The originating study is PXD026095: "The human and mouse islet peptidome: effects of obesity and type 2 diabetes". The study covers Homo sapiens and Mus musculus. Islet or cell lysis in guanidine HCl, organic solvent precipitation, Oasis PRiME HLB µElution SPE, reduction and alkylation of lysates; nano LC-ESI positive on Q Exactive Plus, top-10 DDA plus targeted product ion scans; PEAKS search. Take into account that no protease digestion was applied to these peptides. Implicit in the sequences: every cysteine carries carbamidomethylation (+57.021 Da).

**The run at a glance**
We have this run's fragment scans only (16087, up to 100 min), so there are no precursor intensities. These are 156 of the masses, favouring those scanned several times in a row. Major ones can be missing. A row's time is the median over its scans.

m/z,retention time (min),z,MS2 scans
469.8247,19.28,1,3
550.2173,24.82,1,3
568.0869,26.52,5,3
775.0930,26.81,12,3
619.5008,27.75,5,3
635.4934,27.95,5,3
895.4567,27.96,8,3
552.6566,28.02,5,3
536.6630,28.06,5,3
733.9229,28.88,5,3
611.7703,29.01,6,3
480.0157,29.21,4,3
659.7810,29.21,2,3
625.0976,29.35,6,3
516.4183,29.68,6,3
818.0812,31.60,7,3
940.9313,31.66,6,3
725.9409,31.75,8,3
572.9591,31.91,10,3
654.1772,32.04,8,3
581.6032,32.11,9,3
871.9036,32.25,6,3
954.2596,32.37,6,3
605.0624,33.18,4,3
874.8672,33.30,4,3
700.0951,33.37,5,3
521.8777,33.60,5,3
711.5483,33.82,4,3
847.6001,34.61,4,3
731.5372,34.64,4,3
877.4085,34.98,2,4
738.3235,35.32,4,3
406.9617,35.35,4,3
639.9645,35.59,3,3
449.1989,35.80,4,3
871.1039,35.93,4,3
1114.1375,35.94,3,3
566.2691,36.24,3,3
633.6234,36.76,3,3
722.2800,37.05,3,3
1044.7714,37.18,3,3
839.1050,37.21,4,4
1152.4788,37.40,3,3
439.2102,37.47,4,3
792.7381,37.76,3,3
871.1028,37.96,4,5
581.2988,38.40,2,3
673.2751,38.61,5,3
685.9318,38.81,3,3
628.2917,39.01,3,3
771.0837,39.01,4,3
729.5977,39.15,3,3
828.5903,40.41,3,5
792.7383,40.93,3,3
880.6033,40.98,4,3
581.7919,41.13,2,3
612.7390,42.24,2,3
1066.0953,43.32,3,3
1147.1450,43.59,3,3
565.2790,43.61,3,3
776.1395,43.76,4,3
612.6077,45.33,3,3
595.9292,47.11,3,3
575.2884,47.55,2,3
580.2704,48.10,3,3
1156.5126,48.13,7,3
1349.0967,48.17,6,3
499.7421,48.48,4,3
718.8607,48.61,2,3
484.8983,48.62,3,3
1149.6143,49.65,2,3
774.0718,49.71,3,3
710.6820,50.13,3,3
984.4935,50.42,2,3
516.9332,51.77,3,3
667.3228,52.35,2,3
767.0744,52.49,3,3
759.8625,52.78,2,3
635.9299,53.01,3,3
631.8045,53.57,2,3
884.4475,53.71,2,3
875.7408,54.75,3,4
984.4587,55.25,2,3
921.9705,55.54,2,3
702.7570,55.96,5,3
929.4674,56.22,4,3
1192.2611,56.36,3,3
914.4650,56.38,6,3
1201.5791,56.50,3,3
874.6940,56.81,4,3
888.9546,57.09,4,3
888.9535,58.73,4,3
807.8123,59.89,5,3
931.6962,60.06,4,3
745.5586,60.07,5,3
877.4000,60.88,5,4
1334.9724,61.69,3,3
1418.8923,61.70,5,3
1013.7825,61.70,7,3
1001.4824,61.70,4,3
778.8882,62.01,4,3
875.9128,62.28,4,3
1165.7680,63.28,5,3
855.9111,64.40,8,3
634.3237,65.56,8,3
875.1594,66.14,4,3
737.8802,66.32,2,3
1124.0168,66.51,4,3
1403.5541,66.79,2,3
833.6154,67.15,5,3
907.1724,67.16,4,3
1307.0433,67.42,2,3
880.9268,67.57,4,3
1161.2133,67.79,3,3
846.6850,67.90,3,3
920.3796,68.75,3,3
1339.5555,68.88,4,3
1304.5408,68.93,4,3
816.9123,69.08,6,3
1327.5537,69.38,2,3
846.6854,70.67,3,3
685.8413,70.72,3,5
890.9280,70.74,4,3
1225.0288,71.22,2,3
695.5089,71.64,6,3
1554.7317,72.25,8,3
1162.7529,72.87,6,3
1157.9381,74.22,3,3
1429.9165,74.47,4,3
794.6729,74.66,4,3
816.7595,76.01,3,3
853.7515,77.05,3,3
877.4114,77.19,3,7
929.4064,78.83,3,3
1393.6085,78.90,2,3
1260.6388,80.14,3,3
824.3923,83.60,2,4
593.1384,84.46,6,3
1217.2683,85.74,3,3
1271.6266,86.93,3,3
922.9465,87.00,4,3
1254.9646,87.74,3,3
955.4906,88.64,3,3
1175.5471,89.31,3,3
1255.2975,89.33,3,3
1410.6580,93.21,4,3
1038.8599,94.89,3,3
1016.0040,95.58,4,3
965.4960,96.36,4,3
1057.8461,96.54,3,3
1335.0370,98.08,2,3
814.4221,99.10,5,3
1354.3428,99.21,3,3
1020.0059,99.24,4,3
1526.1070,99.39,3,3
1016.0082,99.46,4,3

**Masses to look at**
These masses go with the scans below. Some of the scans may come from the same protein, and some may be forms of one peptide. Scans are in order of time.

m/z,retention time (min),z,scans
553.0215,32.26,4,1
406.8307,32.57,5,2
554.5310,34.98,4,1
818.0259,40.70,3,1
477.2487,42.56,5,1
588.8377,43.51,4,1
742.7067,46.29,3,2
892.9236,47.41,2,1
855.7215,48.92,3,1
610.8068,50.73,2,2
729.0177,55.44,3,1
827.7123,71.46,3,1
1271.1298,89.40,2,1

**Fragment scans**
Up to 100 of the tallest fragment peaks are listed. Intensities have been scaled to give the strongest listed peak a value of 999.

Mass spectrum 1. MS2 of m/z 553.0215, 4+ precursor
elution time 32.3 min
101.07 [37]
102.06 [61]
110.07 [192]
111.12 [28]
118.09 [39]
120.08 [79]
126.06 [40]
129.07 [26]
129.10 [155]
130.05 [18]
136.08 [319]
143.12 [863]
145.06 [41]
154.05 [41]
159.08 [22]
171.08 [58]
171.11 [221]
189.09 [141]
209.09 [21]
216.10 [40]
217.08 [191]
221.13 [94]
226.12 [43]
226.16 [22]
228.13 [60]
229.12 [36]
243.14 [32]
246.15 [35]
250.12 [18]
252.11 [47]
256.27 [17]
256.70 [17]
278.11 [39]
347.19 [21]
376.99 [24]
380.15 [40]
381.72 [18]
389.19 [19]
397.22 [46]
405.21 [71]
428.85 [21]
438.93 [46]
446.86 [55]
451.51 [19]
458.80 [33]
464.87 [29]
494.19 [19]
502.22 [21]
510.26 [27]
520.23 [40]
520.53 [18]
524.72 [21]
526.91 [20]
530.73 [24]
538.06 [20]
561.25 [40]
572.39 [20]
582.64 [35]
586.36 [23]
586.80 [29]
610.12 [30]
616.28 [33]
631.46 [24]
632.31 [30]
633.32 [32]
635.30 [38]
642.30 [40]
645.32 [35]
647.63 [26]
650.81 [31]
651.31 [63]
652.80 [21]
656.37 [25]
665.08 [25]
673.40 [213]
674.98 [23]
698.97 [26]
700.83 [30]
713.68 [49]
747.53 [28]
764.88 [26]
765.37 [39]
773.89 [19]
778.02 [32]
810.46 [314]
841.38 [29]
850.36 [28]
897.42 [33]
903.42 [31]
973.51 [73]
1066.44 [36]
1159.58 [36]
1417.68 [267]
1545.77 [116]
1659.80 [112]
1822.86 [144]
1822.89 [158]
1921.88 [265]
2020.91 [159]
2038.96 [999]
Explained peaks:
- 2038.96: y18
- 143.12: a2
- 136.08: immonium Y
- 810.46: y7
- 1417.68: y13
- 171.11: b2
- 673.40: y6
- 110.07: immonium H
- 217.08: int SE
- 2020.91: y18-18
- 1822.89: y16
- 189.09: int SE-28
- 1545.77: y14
- 1659.80: y15
- 973.51: y8
- 651.31: y17^3+
- 102.06: immonium E
- 228.13: y2-18
- 397.22: y7-17^2+
- 145.06: int GS
- 380.15: int SEY
- 278.11: int YN
- 118.09: y1
- 101.07: immonium Q
- 229.12: y2-17
- 1159.58: y10
- 246.15: y2
- 243.14: int NK
- 903.42: y16-17^2+
- 700.83: y13-17^2+
- 764.88: y14-17^2+
- 656.37: y6-17
- 586.36: y5
- 494.19: int SEYN
- 250.12: int YN-28
Call: AVSEYNKGSNDAYHSRAIQV [confident, 99%]
Source protein: Cystatin-C (Cst3, P21460, Mus musculus)

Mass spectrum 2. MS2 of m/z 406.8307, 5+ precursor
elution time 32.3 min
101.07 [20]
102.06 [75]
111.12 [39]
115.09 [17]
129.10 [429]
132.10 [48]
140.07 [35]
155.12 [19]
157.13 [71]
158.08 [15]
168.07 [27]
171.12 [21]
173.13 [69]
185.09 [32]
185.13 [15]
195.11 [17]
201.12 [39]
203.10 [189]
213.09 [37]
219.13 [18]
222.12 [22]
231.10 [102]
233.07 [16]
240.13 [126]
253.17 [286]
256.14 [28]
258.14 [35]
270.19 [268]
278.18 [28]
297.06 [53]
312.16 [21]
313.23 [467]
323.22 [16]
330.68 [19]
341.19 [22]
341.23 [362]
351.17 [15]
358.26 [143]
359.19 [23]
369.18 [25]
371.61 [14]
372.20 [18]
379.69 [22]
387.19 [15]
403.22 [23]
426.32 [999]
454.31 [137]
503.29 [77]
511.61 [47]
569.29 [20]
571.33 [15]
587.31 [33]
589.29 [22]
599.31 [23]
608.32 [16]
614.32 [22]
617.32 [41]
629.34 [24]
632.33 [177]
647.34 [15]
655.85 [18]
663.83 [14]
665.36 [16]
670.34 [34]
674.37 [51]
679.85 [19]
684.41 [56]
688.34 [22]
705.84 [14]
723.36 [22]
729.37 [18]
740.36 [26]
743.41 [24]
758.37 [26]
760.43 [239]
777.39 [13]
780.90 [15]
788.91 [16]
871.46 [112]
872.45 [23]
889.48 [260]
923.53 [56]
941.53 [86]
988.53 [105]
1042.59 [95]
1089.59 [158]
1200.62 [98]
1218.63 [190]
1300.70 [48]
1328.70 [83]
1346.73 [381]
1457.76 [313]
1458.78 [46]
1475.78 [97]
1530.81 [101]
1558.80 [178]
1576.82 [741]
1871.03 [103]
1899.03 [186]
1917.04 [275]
Explained peaks:
- 426.32: a4
- 1576.82: y13
- 313.23: a3
- 1346.73: y11
- 341.23: b3
- 1457.76: y12-18
- 253.17: b2-17
- 1917.04: y16
- 270.19: b2
- 889.48: y7
- 760.43: y6
- 1218.63: y10
- 203.10: int TE-28
- 1899.03: b16
- 1558.80: y13-18
- 632.33: y5
- 1089.59: y9
- 454.31: b4
- 240.13: int EK-18
- 871.46: y7-18
- 988.53: y8
- 1871.03: a16
- 231.10: int TE
- 1200.62: y10-18
- 1475.78: y12
- 1042.59: b9
- 941.53: b8
- 1328.70: y11-18
- 503.29: y4
- 102.06: immonium E
- 157.13: int AI-28
- 923.53: b8-18
- 684.41: b6
- 132.10: y1
- 201.12: y2-18
- 213.09: int TE-18
- 258.14: int EK
- 278.18: b5^2+
- 369.18: int EKE-18
- 743.41: y6-17
- 872.45: y7-17
- 359.19: int TEK
- 403.22: p-18^5+
- 614.32: y5-18
- 171.12: b3^2+
- 101.07: immonium Q
- 219.13: y2
- 372.20: y6-17^2+
- 665.36: y11-17^2+
- 788.91: y13^2+
- 323.22: b3-18
- 387.19: int EKE
- 185.13: int AI
- 571.33: b10^2+
Call: LRAITEKETVEKERQSI [confident, 99%]
Source protein: Secretogranin-3 (Scg3, P47867, Mus musculus)

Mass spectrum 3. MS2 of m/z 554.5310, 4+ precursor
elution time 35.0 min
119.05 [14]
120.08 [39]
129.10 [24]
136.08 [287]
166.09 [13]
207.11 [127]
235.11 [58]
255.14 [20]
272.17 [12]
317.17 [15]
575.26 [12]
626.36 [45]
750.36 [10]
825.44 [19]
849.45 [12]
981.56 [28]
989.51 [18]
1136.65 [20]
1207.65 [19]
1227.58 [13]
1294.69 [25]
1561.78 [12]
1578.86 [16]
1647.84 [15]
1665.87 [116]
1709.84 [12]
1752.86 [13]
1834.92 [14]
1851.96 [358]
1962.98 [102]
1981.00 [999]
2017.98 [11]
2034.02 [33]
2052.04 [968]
Explained peaks:
- 1981.00: y17
- 2052.04: y18
- 1851.96: y16
- 136.08: immonium Y
- 207.11: a2
- 1665.87: y15
- 1962.98: y17-18
- 235.11: b2
- 626.36: y6
- 2034.02: y18-18
- 981.56: y9
- 1294.69: y12
- 255.14: y2-17
- 1207.65: y11
- 1578.86: y14
- 1834.92: y16-17
- 272.17: y2
Call: YAEWSQRSPERQAPSGIPR [confident, 99%]
Source protein: Pappalysin 2 (Pappa2, E9PZ87, Mus musculus)

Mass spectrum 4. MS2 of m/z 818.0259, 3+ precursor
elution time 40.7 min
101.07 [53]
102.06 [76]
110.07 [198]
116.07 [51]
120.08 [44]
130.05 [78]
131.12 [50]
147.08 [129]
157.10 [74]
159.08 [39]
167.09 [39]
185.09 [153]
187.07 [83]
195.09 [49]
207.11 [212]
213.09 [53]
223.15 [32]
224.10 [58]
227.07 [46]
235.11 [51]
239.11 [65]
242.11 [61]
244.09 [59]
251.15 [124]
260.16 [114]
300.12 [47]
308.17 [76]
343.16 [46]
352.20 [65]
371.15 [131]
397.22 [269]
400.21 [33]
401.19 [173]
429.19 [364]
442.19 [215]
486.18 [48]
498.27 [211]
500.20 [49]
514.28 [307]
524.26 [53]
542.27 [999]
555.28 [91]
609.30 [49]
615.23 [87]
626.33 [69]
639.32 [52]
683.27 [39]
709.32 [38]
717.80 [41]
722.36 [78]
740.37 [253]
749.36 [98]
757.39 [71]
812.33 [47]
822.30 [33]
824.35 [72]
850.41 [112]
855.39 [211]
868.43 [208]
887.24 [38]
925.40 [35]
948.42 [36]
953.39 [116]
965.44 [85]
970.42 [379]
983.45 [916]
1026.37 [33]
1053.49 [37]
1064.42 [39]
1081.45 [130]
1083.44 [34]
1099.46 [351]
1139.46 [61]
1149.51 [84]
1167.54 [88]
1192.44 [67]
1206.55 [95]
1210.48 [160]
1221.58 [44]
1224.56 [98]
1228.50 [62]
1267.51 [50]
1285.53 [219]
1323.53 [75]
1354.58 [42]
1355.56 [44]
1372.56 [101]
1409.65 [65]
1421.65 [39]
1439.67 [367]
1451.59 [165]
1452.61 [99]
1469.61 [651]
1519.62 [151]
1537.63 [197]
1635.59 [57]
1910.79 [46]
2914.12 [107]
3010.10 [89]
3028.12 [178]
Explained peaks:
- 542.27: b5
- 983.45: b9
- 1469.61: y13
- 970.42: y8
- 429.19: b4
- 1099.46: y9
- 514.28: a5
- 397.22: y3
- 740.37: b7
- 1285.53: y11
- 442.19: int PTQD
- 207.11: a2
- 498.27: y4
- 855.39: y7
- 868.43: b8
- 110.07: immonium H
- 401.19: a4
- 185.09: int PS
- 371.15: int PSGE
- 1081.45: y9-18
- 147.08: y1
- 251.15: int HL
- 953.39: y8-17
- 260.16: y2
- 850.41: b8-18
- 1372.56: y12
- 1224.56: b12
- 1206.55: b12-18
- 1167.54: b11
- 615.23: int PSGEED
- 965.44: b9-18
- 187.07: int GE
- 722.36: b7-18
- 130.05: y1-17
- 102.06: immonium E
- 308.17: int GHL
- 157.10: int PS-28
- 352.20: int THL
- 239.11: int TH
- 1228.50: y10
- 242.11: int PSG
- 244.09: int QD
- 224.10: int PSG-18
- 524.26: b5-18
- 213.09: int DP
- 639.32: b6
- 235.11: b2
- 1267.51: y11-18
- 500.20: int PSGEE
- 609.30: y5-17
- 195.09: int GH
- 300.12: int DPS
- 1910.79: y17
- 120.08: immonium F
- 167.09: int GH-28
- 159.08: int GE-28
- 223.15: int HL-28
Call: SFGHLPTQDPSGEEDDNQTHLQ [confident, 99%]
Source protein: Urocortin-3 (Ucn3, Q924A4, Mus musculus)

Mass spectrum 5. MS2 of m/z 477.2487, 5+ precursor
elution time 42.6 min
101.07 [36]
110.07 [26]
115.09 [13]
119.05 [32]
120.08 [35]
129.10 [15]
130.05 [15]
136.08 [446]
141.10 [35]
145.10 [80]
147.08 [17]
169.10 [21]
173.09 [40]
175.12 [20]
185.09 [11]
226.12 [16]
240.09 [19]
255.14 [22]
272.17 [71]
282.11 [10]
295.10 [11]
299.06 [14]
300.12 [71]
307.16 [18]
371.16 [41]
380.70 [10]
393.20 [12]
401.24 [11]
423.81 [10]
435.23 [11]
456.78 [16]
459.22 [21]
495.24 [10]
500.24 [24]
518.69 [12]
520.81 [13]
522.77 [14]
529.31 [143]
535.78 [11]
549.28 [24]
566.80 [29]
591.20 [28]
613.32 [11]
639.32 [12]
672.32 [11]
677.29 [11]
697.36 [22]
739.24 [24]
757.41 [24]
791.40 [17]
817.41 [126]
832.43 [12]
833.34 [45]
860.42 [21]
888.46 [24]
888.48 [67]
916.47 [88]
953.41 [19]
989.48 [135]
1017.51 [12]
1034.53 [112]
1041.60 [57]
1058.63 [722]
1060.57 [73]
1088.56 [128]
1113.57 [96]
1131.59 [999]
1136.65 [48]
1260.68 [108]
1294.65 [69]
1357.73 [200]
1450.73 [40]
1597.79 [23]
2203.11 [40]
Explained peaks:
- 1131.59: y9
- 136.08: immonium Y
- 989.48: b9
- 1088.56: b10
- 1034.53: y8
- 1113.57: y9-18
- 145.10: a2
- 272.17: y2
- 1294.65: y10
- 1450.73: y12
- 173.09: b2
- 101.07: immonium Q
- 120.08: immonium F
- 141.10: int AP-28
- 110.07: immonium H
- 500.24: int PQHH
- 549.28: y4
- 1597.79: y13
- 697.36: y11^2+
- 255.14: y2-17
- 169.10: int AP
- 175.12: y1
- 791.40: y6
- 226.12: int PQ
- 1017.51: y8-17
- 639.32: y10-17^2+
- 393.20: b7^2+
- 672.32: b6
- 185.09: int PS
- 435.23: y3
- 535.78: b10-18^2+
Call: TAPQHHLFGVYPSRLENYPR [confident, 99%]
Source protein: Pappalysin 2 (Pappa2, E9PZ87, Mus musculus)

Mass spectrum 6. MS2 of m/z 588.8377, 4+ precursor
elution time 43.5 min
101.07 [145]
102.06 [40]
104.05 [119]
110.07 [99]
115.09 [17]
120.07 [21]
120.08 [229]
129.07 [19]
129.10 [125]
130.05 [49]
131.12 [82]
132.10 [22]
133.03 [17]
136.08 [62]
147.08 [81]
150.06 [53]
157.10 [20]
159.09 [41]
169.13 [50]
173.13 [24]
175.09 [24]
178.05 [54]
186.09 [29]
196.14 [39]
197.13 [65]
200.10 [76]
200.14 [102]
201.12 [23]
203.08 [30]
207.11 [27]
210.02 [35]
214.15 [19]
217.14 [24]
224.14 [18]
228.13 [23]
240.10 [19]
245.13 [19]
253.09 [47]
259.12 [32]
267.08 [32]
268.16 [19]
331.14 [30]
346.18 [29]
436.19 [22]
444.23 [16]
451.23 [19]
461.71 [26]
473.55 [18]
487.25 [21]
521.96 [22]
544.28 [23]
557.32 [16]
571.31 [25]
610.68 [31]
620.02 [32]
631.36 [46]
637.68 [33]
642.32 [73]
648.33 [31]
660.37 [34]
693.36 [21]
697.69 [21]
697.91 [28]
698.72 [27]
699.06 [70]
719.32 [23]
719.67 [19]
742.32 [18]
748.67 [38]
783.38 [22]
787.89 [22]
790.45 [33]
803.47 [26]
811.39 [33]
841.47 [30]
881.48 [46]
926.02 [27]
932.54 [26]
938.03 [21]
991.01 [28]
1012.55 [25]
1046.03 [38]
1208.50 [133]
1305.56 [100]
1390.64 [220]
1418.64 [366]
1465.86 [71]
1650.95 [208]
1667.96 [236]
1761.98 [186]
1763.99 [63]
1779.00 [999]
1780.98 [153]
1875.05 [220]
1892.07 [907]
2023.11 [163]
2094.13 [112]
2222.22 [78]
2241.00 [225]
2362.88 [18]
Explained peaks:
- 1779.00: b17
- 1892.07: b18
- 1875.05: b18-17
- 1650.95: b16
- 1761.98: b17-17
- 2023.11: b19
- 104.05: immonium M
- 2094.13: b20
- 200.14: a2
- 131.12: y1
- 2222.22: b21
- 200.10: int AQ
- 1465.86: b14
- 631.36: b18^3+
- 881.48: b17-17^2+
- 790.45: b15^2+
- 331.14: int MAQ
- 203.08: int MA
- 186.09: int AN
- 697.91: b13^2+
- 698.72: b20^3+
- 175.09: int MA-28
- 217.14: int LM-28
- 228.13: b2
- 938.03: b18-17^2+
- 245.13: int LM
- 224.14: b6^3+
- 557.32: y5-17
- 444.23: y4-17
Call: NIDKAKNLRAKAAANAQLMAQI-[Amidated] [confident, 99%]
Source protein: Urocortin-3 (Ucn3, Q924A4, Mus musculus)

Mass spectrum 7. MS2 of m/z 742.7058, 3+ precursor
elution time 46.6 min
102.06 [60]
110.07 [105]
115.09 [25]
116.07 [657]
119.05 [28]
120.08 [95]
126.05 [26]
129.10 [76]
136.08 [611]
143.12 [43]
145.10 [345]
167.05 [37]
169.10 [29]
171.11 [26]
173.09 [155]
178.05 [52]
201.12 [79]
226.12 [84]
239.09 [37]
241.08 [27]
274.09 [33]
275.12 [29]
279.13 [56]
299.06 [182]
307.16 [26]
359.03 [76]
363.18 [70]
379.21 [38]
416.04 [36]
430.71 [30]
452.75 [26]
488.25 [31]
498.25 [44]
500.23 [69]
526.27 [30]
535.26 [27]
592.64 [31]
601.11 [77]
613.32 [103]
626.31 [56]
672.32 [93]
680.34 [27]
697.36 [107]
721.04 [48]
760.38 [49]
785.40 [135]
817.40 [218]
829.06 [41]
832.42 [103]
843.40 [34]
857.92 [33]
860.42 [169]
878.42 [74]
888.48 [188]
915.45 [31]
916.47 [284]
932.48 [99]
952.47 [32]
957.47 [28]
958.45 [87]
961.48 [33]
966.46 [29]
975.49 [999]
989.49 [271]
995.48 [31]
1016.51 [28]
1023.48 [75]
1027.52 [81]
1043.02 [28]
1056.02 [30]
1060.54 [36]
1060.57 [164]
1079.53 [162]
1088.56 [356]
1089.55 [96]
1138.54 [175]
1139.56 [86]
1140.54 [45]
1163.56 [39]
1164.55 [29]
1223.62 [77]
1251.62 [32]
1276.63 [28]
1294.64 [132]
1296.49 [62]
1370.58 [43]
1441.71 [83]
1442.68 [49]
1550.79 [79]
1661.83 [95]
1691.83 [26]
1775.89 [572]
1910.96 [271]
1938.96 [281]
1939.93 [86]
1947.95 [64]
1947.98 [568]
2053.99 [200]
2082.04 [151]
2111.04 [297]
Relative to scan 5, this peptide measures about 156.11 Da lighter. Recurring here: scan 5's b2, b6, b9 and b10. Moved by the same mass: scan 5's y9 to 975.49 (y8 here), y10 to 1138.54 (y9 here), y12 to 1294.64 (y11 here), y13 to 1441.71 (y12 here).
Explained peaks:
- 975.49: y8
- 116.07: y1
- 136.08: immonium Y
- 1947.98: b17
- 1088.56: b10
- 145.10: a2
- 2111.04: b18
- 1938.96: y16-18
- 989.49: b9
- 1138.54: y9
- 860.42: y7-18
- 1060.57: a10
- 173.09: b2
- 785.40: b7
- 1294.64: y11
- 697.36: int PSRLEN
- 110.07: immonium H
- 613.32: int PQHHL
- 932.48: b8
- 120.08: immonium F
- 672.32: b6
- 958.45: y8-17
- 1939.93: y16-17
- 226.12: int PQ
- 1441.71: y12
- 1027.52: y17^2+
- 1223.62: a11
- 363.18: int PQH
- 500.23: int PQHH
- 102.06: immonium E
- 279.13: y2
- 626.31: b11^2+
- 1251.62: b11
- 915.45: b8-17
- 488.25: y8^2+
- 1056.02: b18^2+
- 430.71: y7-18^2+
- 169.10: int AP
- 275.12: int HH
- 1276.63: y11-18
- 957.47: y8-18
- 535.26: b5
Call: TAPQHHLFGVYPSRLENYP [confident, 99%]
Source protein: Pappalysin 2 (Pappa2, E9PZ87, Mus musculus)

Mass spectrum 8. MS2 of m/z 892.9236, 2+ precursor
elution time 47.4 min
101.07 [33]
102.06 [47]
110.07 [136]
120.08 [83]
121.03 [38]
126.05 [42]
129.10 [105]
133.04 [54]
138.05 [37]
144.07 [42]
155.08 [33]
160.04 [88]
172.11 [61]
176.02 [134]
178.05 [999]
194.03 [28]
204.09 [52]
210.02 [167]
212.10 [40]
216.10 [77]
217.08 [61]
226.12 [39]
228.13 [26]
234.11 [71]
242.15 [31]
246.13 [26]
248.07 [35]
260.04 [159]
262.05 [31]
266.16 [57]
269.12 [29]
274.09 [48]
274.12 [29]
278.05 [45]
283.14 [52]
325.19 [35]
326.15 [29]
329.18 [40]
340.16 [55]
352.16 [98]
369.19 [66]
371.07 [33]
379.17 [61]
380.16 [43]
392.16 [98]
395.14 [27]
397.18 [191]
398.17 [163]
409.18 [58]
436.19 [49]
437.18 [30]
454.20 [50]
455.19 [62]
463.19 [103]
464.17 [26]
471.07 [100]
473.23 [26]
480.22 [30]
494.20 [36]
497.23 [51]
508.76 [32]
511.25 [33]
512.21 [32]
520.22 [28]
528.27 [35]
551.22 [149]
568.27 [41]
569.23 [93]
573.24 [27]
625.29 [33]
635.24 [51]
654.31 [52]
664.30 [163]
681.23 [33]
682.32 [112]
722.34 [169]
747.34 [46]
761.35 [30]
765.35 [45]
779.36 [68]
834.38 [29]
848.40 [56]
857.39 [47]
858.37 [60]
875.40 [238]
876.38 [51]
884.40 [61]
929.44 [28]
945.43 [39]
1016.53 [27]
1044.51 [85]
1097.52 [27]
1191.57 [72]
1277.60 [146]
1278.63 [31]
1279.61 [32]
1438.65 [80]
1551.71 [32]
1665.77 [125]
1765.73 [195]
Explained peaks:
- 110.07: immonium H
- 1665.77: b14
- 1044.51: b9
- 120.08: immonium F
- 1438.65: b12
- 216.10: y2-18
- 1191.57: b10
- 234.11: y2
- 884.40: p-17^2+
- 217.08: y2-17
- 266.16: b2
- 848.40: b7
- 133.04: immonium C(cam)
- 102.06: y1-18
- 329.18: y3-18
- 945.43: b8
- 1551.71: b13
- 1278.63: b11
- 473.23: b8^2+
Call: HKFYNTGPVFSCLNT [confident, 99%]
Source protein: Urocortin-3 (Ucn3, Q924A4, Mus musculus)

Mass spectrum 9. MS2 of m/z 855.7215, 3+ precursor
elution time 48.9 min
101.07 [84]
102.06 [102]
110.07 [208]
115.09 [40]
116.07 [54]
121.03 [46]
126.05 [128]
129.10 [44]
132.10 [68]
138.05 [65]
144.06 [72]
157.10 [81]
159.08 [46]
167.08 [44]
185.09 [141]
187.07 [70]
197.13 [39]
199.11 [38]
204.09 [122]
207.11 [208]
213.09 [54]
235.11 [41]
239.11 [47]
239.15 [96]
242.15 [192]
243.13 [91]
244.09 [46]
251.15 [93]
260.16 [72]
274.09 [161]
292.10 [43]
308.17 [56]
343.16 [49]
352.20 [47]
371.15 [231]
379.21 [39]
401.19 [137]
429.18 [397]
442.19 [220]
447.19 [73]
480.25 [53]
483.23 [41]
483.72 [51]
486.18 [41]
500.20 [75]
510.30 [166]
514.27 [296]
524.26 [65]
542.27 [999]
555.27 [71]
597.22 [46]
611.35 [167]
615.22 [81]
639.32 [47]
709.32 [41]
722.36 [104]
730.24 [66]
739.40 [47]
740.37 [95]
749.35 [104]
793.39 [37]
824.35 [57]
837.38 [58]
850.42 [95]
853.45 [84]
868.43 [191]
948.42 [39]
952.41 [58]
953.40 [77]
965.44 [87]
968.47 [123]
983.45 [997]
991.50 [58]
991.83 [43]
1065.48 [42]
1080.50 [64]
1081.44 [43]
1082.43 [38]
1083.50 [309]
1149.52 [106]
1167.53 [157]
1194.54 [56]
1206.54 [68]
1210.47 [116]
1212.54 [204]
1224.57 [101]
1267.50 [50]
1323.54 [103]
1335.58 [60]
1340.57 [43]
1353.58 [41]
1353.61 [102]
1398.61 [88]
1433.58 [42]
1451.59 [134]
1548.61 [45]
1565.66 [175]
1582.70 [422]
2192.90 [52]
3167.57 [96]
Relative to scan 4, the neutral mass is about 113.09 Da heavier. Recurring here: that scan's b4, b5, b6, b7, b8, b9, b11 and b12. Shifted by that mass: scan 4's y1 to 260.16 (y2 here), y3 to 510.30 (y4 here), y4 to 611.35 (y5 here), y7 to 968.47 (y8 here), y8 to 1083.50 (y9 here).
Explained peaks:
- 542.27: b5
- 983.45: b9
- 1582.70: y14
- 429.18: b4
- 1083.50: y9
- 514.27: a5
- 371.15: int PSGE
- 442.19: int PTQD
- 110.07: immonium H
- 207.11: a2
- 1212.54: y10
- 242.15: y2-18
- 868.43: b8
- 1565.66: y14-17
- 611.35: y5
- 510.30: y4
- 1167.53: b11
- 185.09: int PS
- 401.19: a4
- 968.47: y8
- 1149.52: b11-18
- 722.36: b7-18
- 102.06: immonium E
- 1353.61: b13
- 1224.57: b12
- 850.42: b8-18
- 740.37: b7
- 251.15: int HL
- 243.13: y2-17
- 1398.61: y12
- 965.44: b9-18
- 853.45: y7
- 157.10: int PS-28
- 615.22: int PSGEED
- 500.20: int PSGEE
- 260.16: y2
- 187.07: int GE
- 132.10: y1
- 1206.54: b12-18
- 524.26: b5-18
- 1080.50: b10
- 1335.58: b13-18
- 1194.54: y10-18
- 308.17: int GHL
- 213.09: int DP
- 480.25: int QTHL
- 2192.90: b20
- 483.72: b9-17^2+
- 239.11: int TH
- 639.32: b6
- 352.20: int THL
- 739.40: y6
- 159.08: int GE-28
- 244.09: int QD
- 167.08: int PS-18
- 235.11: b2
- 483.23: b9-18^2+
- 379.21: int HLQ
- 199.11: int PT
Call: SFGHLPTQDPSGEEDDNQTHLQI [confident, 99%]
Source protein: Urocortin-3 (Ucn3, Q924A4, Mus musculus)

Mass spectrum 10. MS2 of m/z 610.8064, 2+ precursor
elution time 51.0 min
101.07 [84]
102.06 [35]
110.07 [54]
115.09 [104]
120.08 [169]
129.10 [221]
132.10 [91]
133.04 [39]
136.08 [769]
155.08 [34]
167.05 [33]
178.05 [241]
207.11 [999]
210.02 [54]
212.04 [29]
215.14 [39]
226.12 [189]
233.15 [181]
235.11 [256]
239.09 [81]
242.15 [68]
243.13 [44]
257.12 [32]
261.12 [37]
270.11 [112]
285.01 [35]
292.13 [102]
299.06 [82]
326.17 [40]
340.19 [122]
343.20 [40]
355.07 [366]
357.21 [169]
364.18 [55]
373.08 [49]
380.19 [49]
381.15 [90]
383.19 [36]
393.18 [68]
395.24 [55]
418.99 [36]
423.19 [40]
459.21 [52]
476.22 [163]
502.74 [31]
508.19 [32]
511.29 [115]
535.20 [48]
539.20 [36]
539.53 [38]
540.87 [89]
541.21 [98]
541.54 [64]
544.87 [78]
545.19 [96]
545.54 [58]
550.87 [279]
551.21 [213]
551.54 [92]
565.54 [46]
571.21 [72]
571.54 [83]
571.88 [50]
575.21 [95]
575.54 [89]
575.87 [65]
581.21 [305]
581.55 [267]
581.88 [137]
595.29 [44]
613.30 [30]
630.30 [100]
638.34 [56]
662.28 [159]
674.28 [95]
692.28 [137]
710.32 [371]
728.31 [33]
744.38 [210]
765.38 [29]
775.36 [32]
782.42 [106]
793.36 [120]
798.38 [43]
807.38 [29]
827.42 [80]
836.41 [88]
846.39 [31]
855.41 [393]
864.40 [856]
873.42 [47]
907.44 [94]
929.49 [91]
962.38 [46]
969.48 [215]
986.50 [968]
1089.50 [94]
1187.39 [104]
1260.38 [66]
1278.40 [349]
Explained peaks:
- 207.11: a2
- 986.50: y9
- 864.40: b8
- 136.08: immonium Y
- 710.32: b6
- 235.11: b2
- 969.48: y9-17
- 226.12: int PQ
- 357.21: y3
- 120.08: immonium F
- 476.22: int GFRD
- 340.19: y3-17
- 511.29: y5
- 270.11: int DPG
- 782.42: y7
- 292.13: b3
- 1089.50: b10
- 929.49: y8
- 132.10: y1
- 836.41: a8
- 101.07: immonium Q
- 242.15: y2-18
- 380.19: int PGPQ
- 595.29: b5
- 243.13: y2-17
- 155.08: int PG
- 846.39: b8-18
- 765.38: y7-17
- 807.38: b7
Call: AYGFRDPGPQL [probable, 90%]
Source protein: Chromogranin-A (Chga, P26339, Mus musculus)

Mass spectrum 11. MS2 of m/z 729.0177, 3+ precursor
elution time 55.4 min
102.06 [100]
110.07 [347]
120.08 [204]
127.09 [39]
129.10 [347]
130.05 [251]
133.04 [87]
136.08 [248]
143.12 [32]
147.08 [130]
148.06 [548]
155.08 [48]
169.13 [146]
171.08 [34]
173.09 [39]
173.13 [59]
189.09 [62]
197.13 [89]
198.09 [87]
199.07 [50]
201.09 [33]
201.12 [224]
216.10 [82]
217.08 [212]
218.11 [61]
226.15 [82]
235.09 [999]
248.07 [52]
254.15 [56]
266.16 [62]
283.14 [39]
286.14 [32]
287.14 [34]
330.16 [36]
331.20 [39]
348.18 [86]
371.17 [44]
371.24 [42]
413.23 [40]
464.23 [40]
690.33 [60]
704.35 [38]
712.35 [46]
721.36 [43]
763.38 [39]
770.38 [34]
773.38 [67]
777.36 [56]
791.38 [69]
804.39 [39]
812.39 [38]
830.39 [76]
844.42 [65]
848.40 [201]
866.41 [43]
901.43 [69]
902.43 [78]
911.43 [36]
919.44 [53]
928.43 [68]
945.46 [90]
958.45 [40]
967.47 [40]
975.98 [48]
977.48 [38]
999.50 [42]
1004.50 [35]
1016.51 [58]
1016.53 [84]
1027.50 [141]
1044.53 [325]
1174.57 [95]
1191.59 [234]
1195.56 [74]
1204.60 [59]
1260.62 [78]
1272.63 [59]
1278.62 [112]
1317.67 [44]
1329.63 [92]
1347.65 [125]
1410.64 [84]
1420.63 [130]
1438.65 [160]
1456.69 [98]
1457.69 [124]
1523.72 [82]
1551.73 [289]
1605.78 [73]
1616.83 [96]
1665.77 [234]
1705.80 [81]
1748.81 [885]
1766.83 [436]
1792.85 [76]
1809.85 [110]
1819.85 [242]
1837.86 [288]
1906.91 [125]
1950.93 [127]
Against scan 8, the neutral mass is about 400.20 Da heavier. Recurring here: that scan's b2, b7, b9, b10, b11, b12, b13 and b14.
Explained peaks:
- 235.09: y2
- 1748.81: b15-18
- 148.06: y1
- 1766.83: b15
- 110.07: immonium H
- 1044.53: b9
- 1551.73: b13
- 1837.86: b16
- 130.05: y1-18
- 136.08: immonium Y
- 1819.85: b16-18
- 1665.77: b14
- 1191.59: b10
- 201.12: int LS
- 217.08: y2-18
- 120.08: immonium F
- 848.40: b7
- 1438.65: b12
- 169.13: int PV-28
- 1027.50: b9-17
- 1278.62: b11
- 102.06: immonium E
- 1174.57: b10-17
- 945.46: b8
- 197.13: int PV
- 133.04: immonium C(cam)
- 198.09: int NT-18
- 348.18: y3
- 1016.53: a9
- 216.10: int NT
- 1260.62: b11-18
- 830.39: b7-18
- 791.38: b6
- 928.43: b8-17
- 773.38: b6-18
- 266.16: b2
- 690.33: b5
- 173.13: int LS-28
- 254.15: int GPV
- 919.44: b16^2+
- 248.07: int SC
- 155.08: int GP
- 975.98: b17^2+
- 464.23: b8-18^2+
- 967.47: b17-17^2+
- 413.23: b3
- 127.09: int GP-28
- 763.38: a6
- 173.09: int TA
- 330.16: y3-18
- 287.14: int NTA
Call: HKFYNTGPVFSCLNTALSE [confident, 99%]
Source protein: Urocortin-3 (Ucn3, Q924A4, Mus musculus)

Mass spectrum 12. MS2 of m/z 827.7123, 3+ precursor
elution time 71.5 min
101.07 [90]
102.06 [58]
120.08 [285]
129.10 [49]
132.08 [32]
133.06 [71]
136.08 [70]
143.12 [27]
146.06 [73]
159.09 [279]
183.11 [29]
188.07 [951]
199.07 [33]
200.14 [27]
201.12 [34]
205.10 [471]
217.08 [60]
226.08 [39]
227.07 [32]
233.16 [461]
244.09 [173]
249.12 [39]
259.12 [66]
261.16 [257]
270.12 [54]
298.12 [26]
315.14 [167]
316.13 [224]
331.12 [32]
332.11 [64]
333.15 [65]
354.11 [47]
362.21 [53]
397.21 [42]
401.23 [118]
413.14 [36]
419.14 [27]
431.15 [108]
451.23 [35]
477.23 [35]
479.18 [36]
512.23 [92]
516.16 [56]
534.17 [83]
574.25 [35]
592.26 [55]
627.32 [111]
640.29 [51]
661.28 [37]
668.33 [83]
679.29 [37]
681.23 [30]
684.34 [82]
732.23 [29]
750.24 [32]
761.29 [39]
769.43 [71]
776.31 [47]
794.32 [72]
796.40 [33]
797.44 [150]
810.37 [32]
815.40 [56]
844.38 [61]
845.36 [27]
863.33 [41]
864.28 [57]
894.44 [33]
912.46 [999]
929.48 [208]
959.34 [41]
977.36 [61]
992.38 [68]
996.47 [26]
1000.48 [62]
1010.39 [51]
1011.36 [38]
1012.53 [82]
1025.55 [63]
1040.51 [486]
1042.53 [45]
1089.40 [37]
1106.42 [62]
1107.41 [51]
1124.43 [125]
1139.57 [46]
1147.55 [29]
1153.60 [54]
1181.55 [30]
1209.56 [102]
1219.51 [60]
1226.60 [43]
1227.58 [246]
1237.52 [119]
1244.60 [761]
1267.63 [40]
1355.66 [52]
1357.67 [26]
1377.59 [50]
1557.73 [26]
Explained peaks:
- 1244.60: y10
- 205.10: y1
- 233.16: a2
- 120.08: immonium F
- 159.09: immonium W
- 261.16: b2
- 1227.58: y10-17
- 316.13: y2-17
- 244.09: int EN
- 315.14: y2-18
- 1124.43: b10
- 1237.52: b11
- 401.23: int PFR
- 627.32: int PFRPE
- 431.15: y3-17
- 512.23: int PEGLD
- 684.34: int PFRPEG
- 794.32: b7
- 992.38: b9-18
- 333.15: y2
- 332.11: int TDD
- 1106.42: b10-18
- 1000.48: y8
- 844.38: y7
- 217.08: int TD
- 1219.51: b11-18
- 102.06: immonium E
- 592.26: b5
- 362.21: b3
- 1107.41: b10-17
- 640.29: int PEGLDQ
- 1010.39: b9
- 776.31: b7-18
- 1226.60: y10-18
- 226.08: int EN-18
- 249.12: int FT
- 679.29: b6
- 661.28: b6-18
- 479.18: int FTDD
- 574.25: b5-18
- 477.23: b4
- 199.07: int TD-18
- 331.12: int SEN
- 810.37: b14-18^2+
- 1147.55: y9
- 419.14: int TDDS
Call: LFTDDSDSENLPFRPEGLDQW [confident, 99%]
Source protein: Peptide YY (Pyy, Q9EPS2, Mus musculus)

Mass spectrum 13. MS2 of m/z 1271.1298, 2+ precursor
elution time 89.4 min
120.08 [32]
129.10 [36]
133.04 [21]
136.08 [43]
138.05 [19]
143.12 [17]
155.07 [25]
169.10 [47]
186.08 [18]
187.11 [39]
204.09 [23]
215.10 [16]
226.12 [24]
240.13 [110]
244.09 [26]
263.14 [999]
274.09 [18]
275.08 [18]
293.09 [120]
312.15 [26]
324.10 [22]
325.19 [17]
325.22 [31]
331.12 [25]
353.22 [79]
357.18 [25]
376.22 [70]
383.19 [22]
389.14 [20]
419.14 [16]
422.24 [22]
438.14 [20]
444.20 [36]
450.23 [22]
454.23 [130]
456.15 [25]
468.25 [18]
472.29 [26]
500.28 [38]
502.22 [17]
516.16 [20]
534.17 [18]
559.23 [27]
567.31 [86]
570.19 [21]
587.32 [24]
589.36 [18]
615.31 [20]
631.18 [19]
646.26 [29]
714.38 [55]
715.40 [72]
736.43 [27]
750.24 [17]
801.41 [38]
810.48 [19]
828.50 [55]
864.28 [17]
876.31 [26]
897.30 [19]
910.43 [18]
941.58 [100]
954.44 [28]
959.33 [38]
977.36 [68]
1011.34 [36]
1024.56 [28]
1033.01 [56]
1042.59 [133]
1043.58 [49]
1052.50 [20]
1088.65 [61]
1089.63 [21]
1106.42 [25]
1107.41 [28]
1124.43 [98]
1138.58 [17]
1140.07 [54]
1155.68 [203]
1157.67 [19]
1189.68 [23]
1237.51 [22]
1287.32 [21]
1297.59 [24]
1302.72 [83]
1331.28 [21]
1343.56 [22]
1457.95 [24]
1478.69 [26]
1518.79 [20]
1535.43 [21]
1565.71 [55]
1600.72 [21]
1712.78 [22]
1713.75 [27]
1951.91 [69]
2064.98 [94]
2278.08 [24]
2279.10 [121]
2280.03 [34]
Explained peaks:
- 263.14: y2
- 1155.68: b11
- 1042.59: b10
- 454.23: b5
- 2279.10: b21
- 240.13: int PAA
- 567.31: b6
- 353.22: int PAAL
- 376.22: y3
- 714.38: b7
- 169.10: int PA
- 187.11: a2
- 500.28: int PAALF
- 801.41: b8
- 444.20: int SENL
- 120.08: immonium F
- 312.15: b3
- 244.09: int EN
- 357.18: int ENL
- 331.12: int SEN
- 587.32: int PAALFS
- 383.19: b4
- 325.19: int NLP
- 419.14: int TDDS
- 215.10: b2
Call: DVPAALFSKLLFTDDSDSENLPF [confident, 99%]
Source protein: Peptide YY (Pyy, Q9EPS2, Mus musculus)

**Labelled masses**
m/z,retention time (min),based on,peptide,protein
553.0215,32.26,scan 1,AVSEYNKGSNDAYHSRAIQV,Cst3
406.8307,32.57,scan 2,LRAITEKETVEKERQSI,Scg3
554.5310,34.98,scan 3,YAEWSQRSPERQAPSGIPR,Pappa2
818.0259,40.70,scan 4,SFGHLPTQDPSGEEDDNQTHLQ,Ucn3
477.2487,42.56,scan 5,TAPQHHLFGVYPSRLENYPR,Pappa2
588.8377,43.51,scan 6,NIDKAKNLRAKAAANAQLMAQI-[Amidated],Ucn3
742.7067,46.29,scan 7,TAPQHHLFGVYPSRLENYP,Pappa2
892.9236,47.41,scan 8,HKFYNTGPVFSCLNT,Ucn3
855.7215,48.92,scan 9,SFGHLPTQDPSGEEDDNQTHLQI,Ucn3
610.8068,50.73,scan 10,AYGFRDPGPQL,Chga
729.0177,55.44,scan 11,HKFYNTGPVFSCLNTALSE,Ucn3
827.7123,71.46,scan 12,LFTDDSDSENLPFRPEGLDQW,Pyy
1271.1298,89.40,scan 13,DVPAALFSKLLFTDDSDSENLPF,Pyy

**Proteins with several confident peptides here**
- Scans 3, 5 and 7: 3 peptides of Pappalysin 2 (Pappa2, E9PZ87, Mus musculus). These scans cover residues 61-80 and 92-110 of its 1789 residues.
- Scans 4, 6, 8, 9 and 11: 5 peptides of Urocortin-3 (Ucn3, Q924A4, Mus musculus). These scans cover residues 24-42, 58-80 and 139-160 of its 164 residues.
- Scans 12 and 13: 2 peptides of Peptide YY (Pyy, Q9EPS2, Mus musculus). These scans cover residues 68-98 of its 98 residues.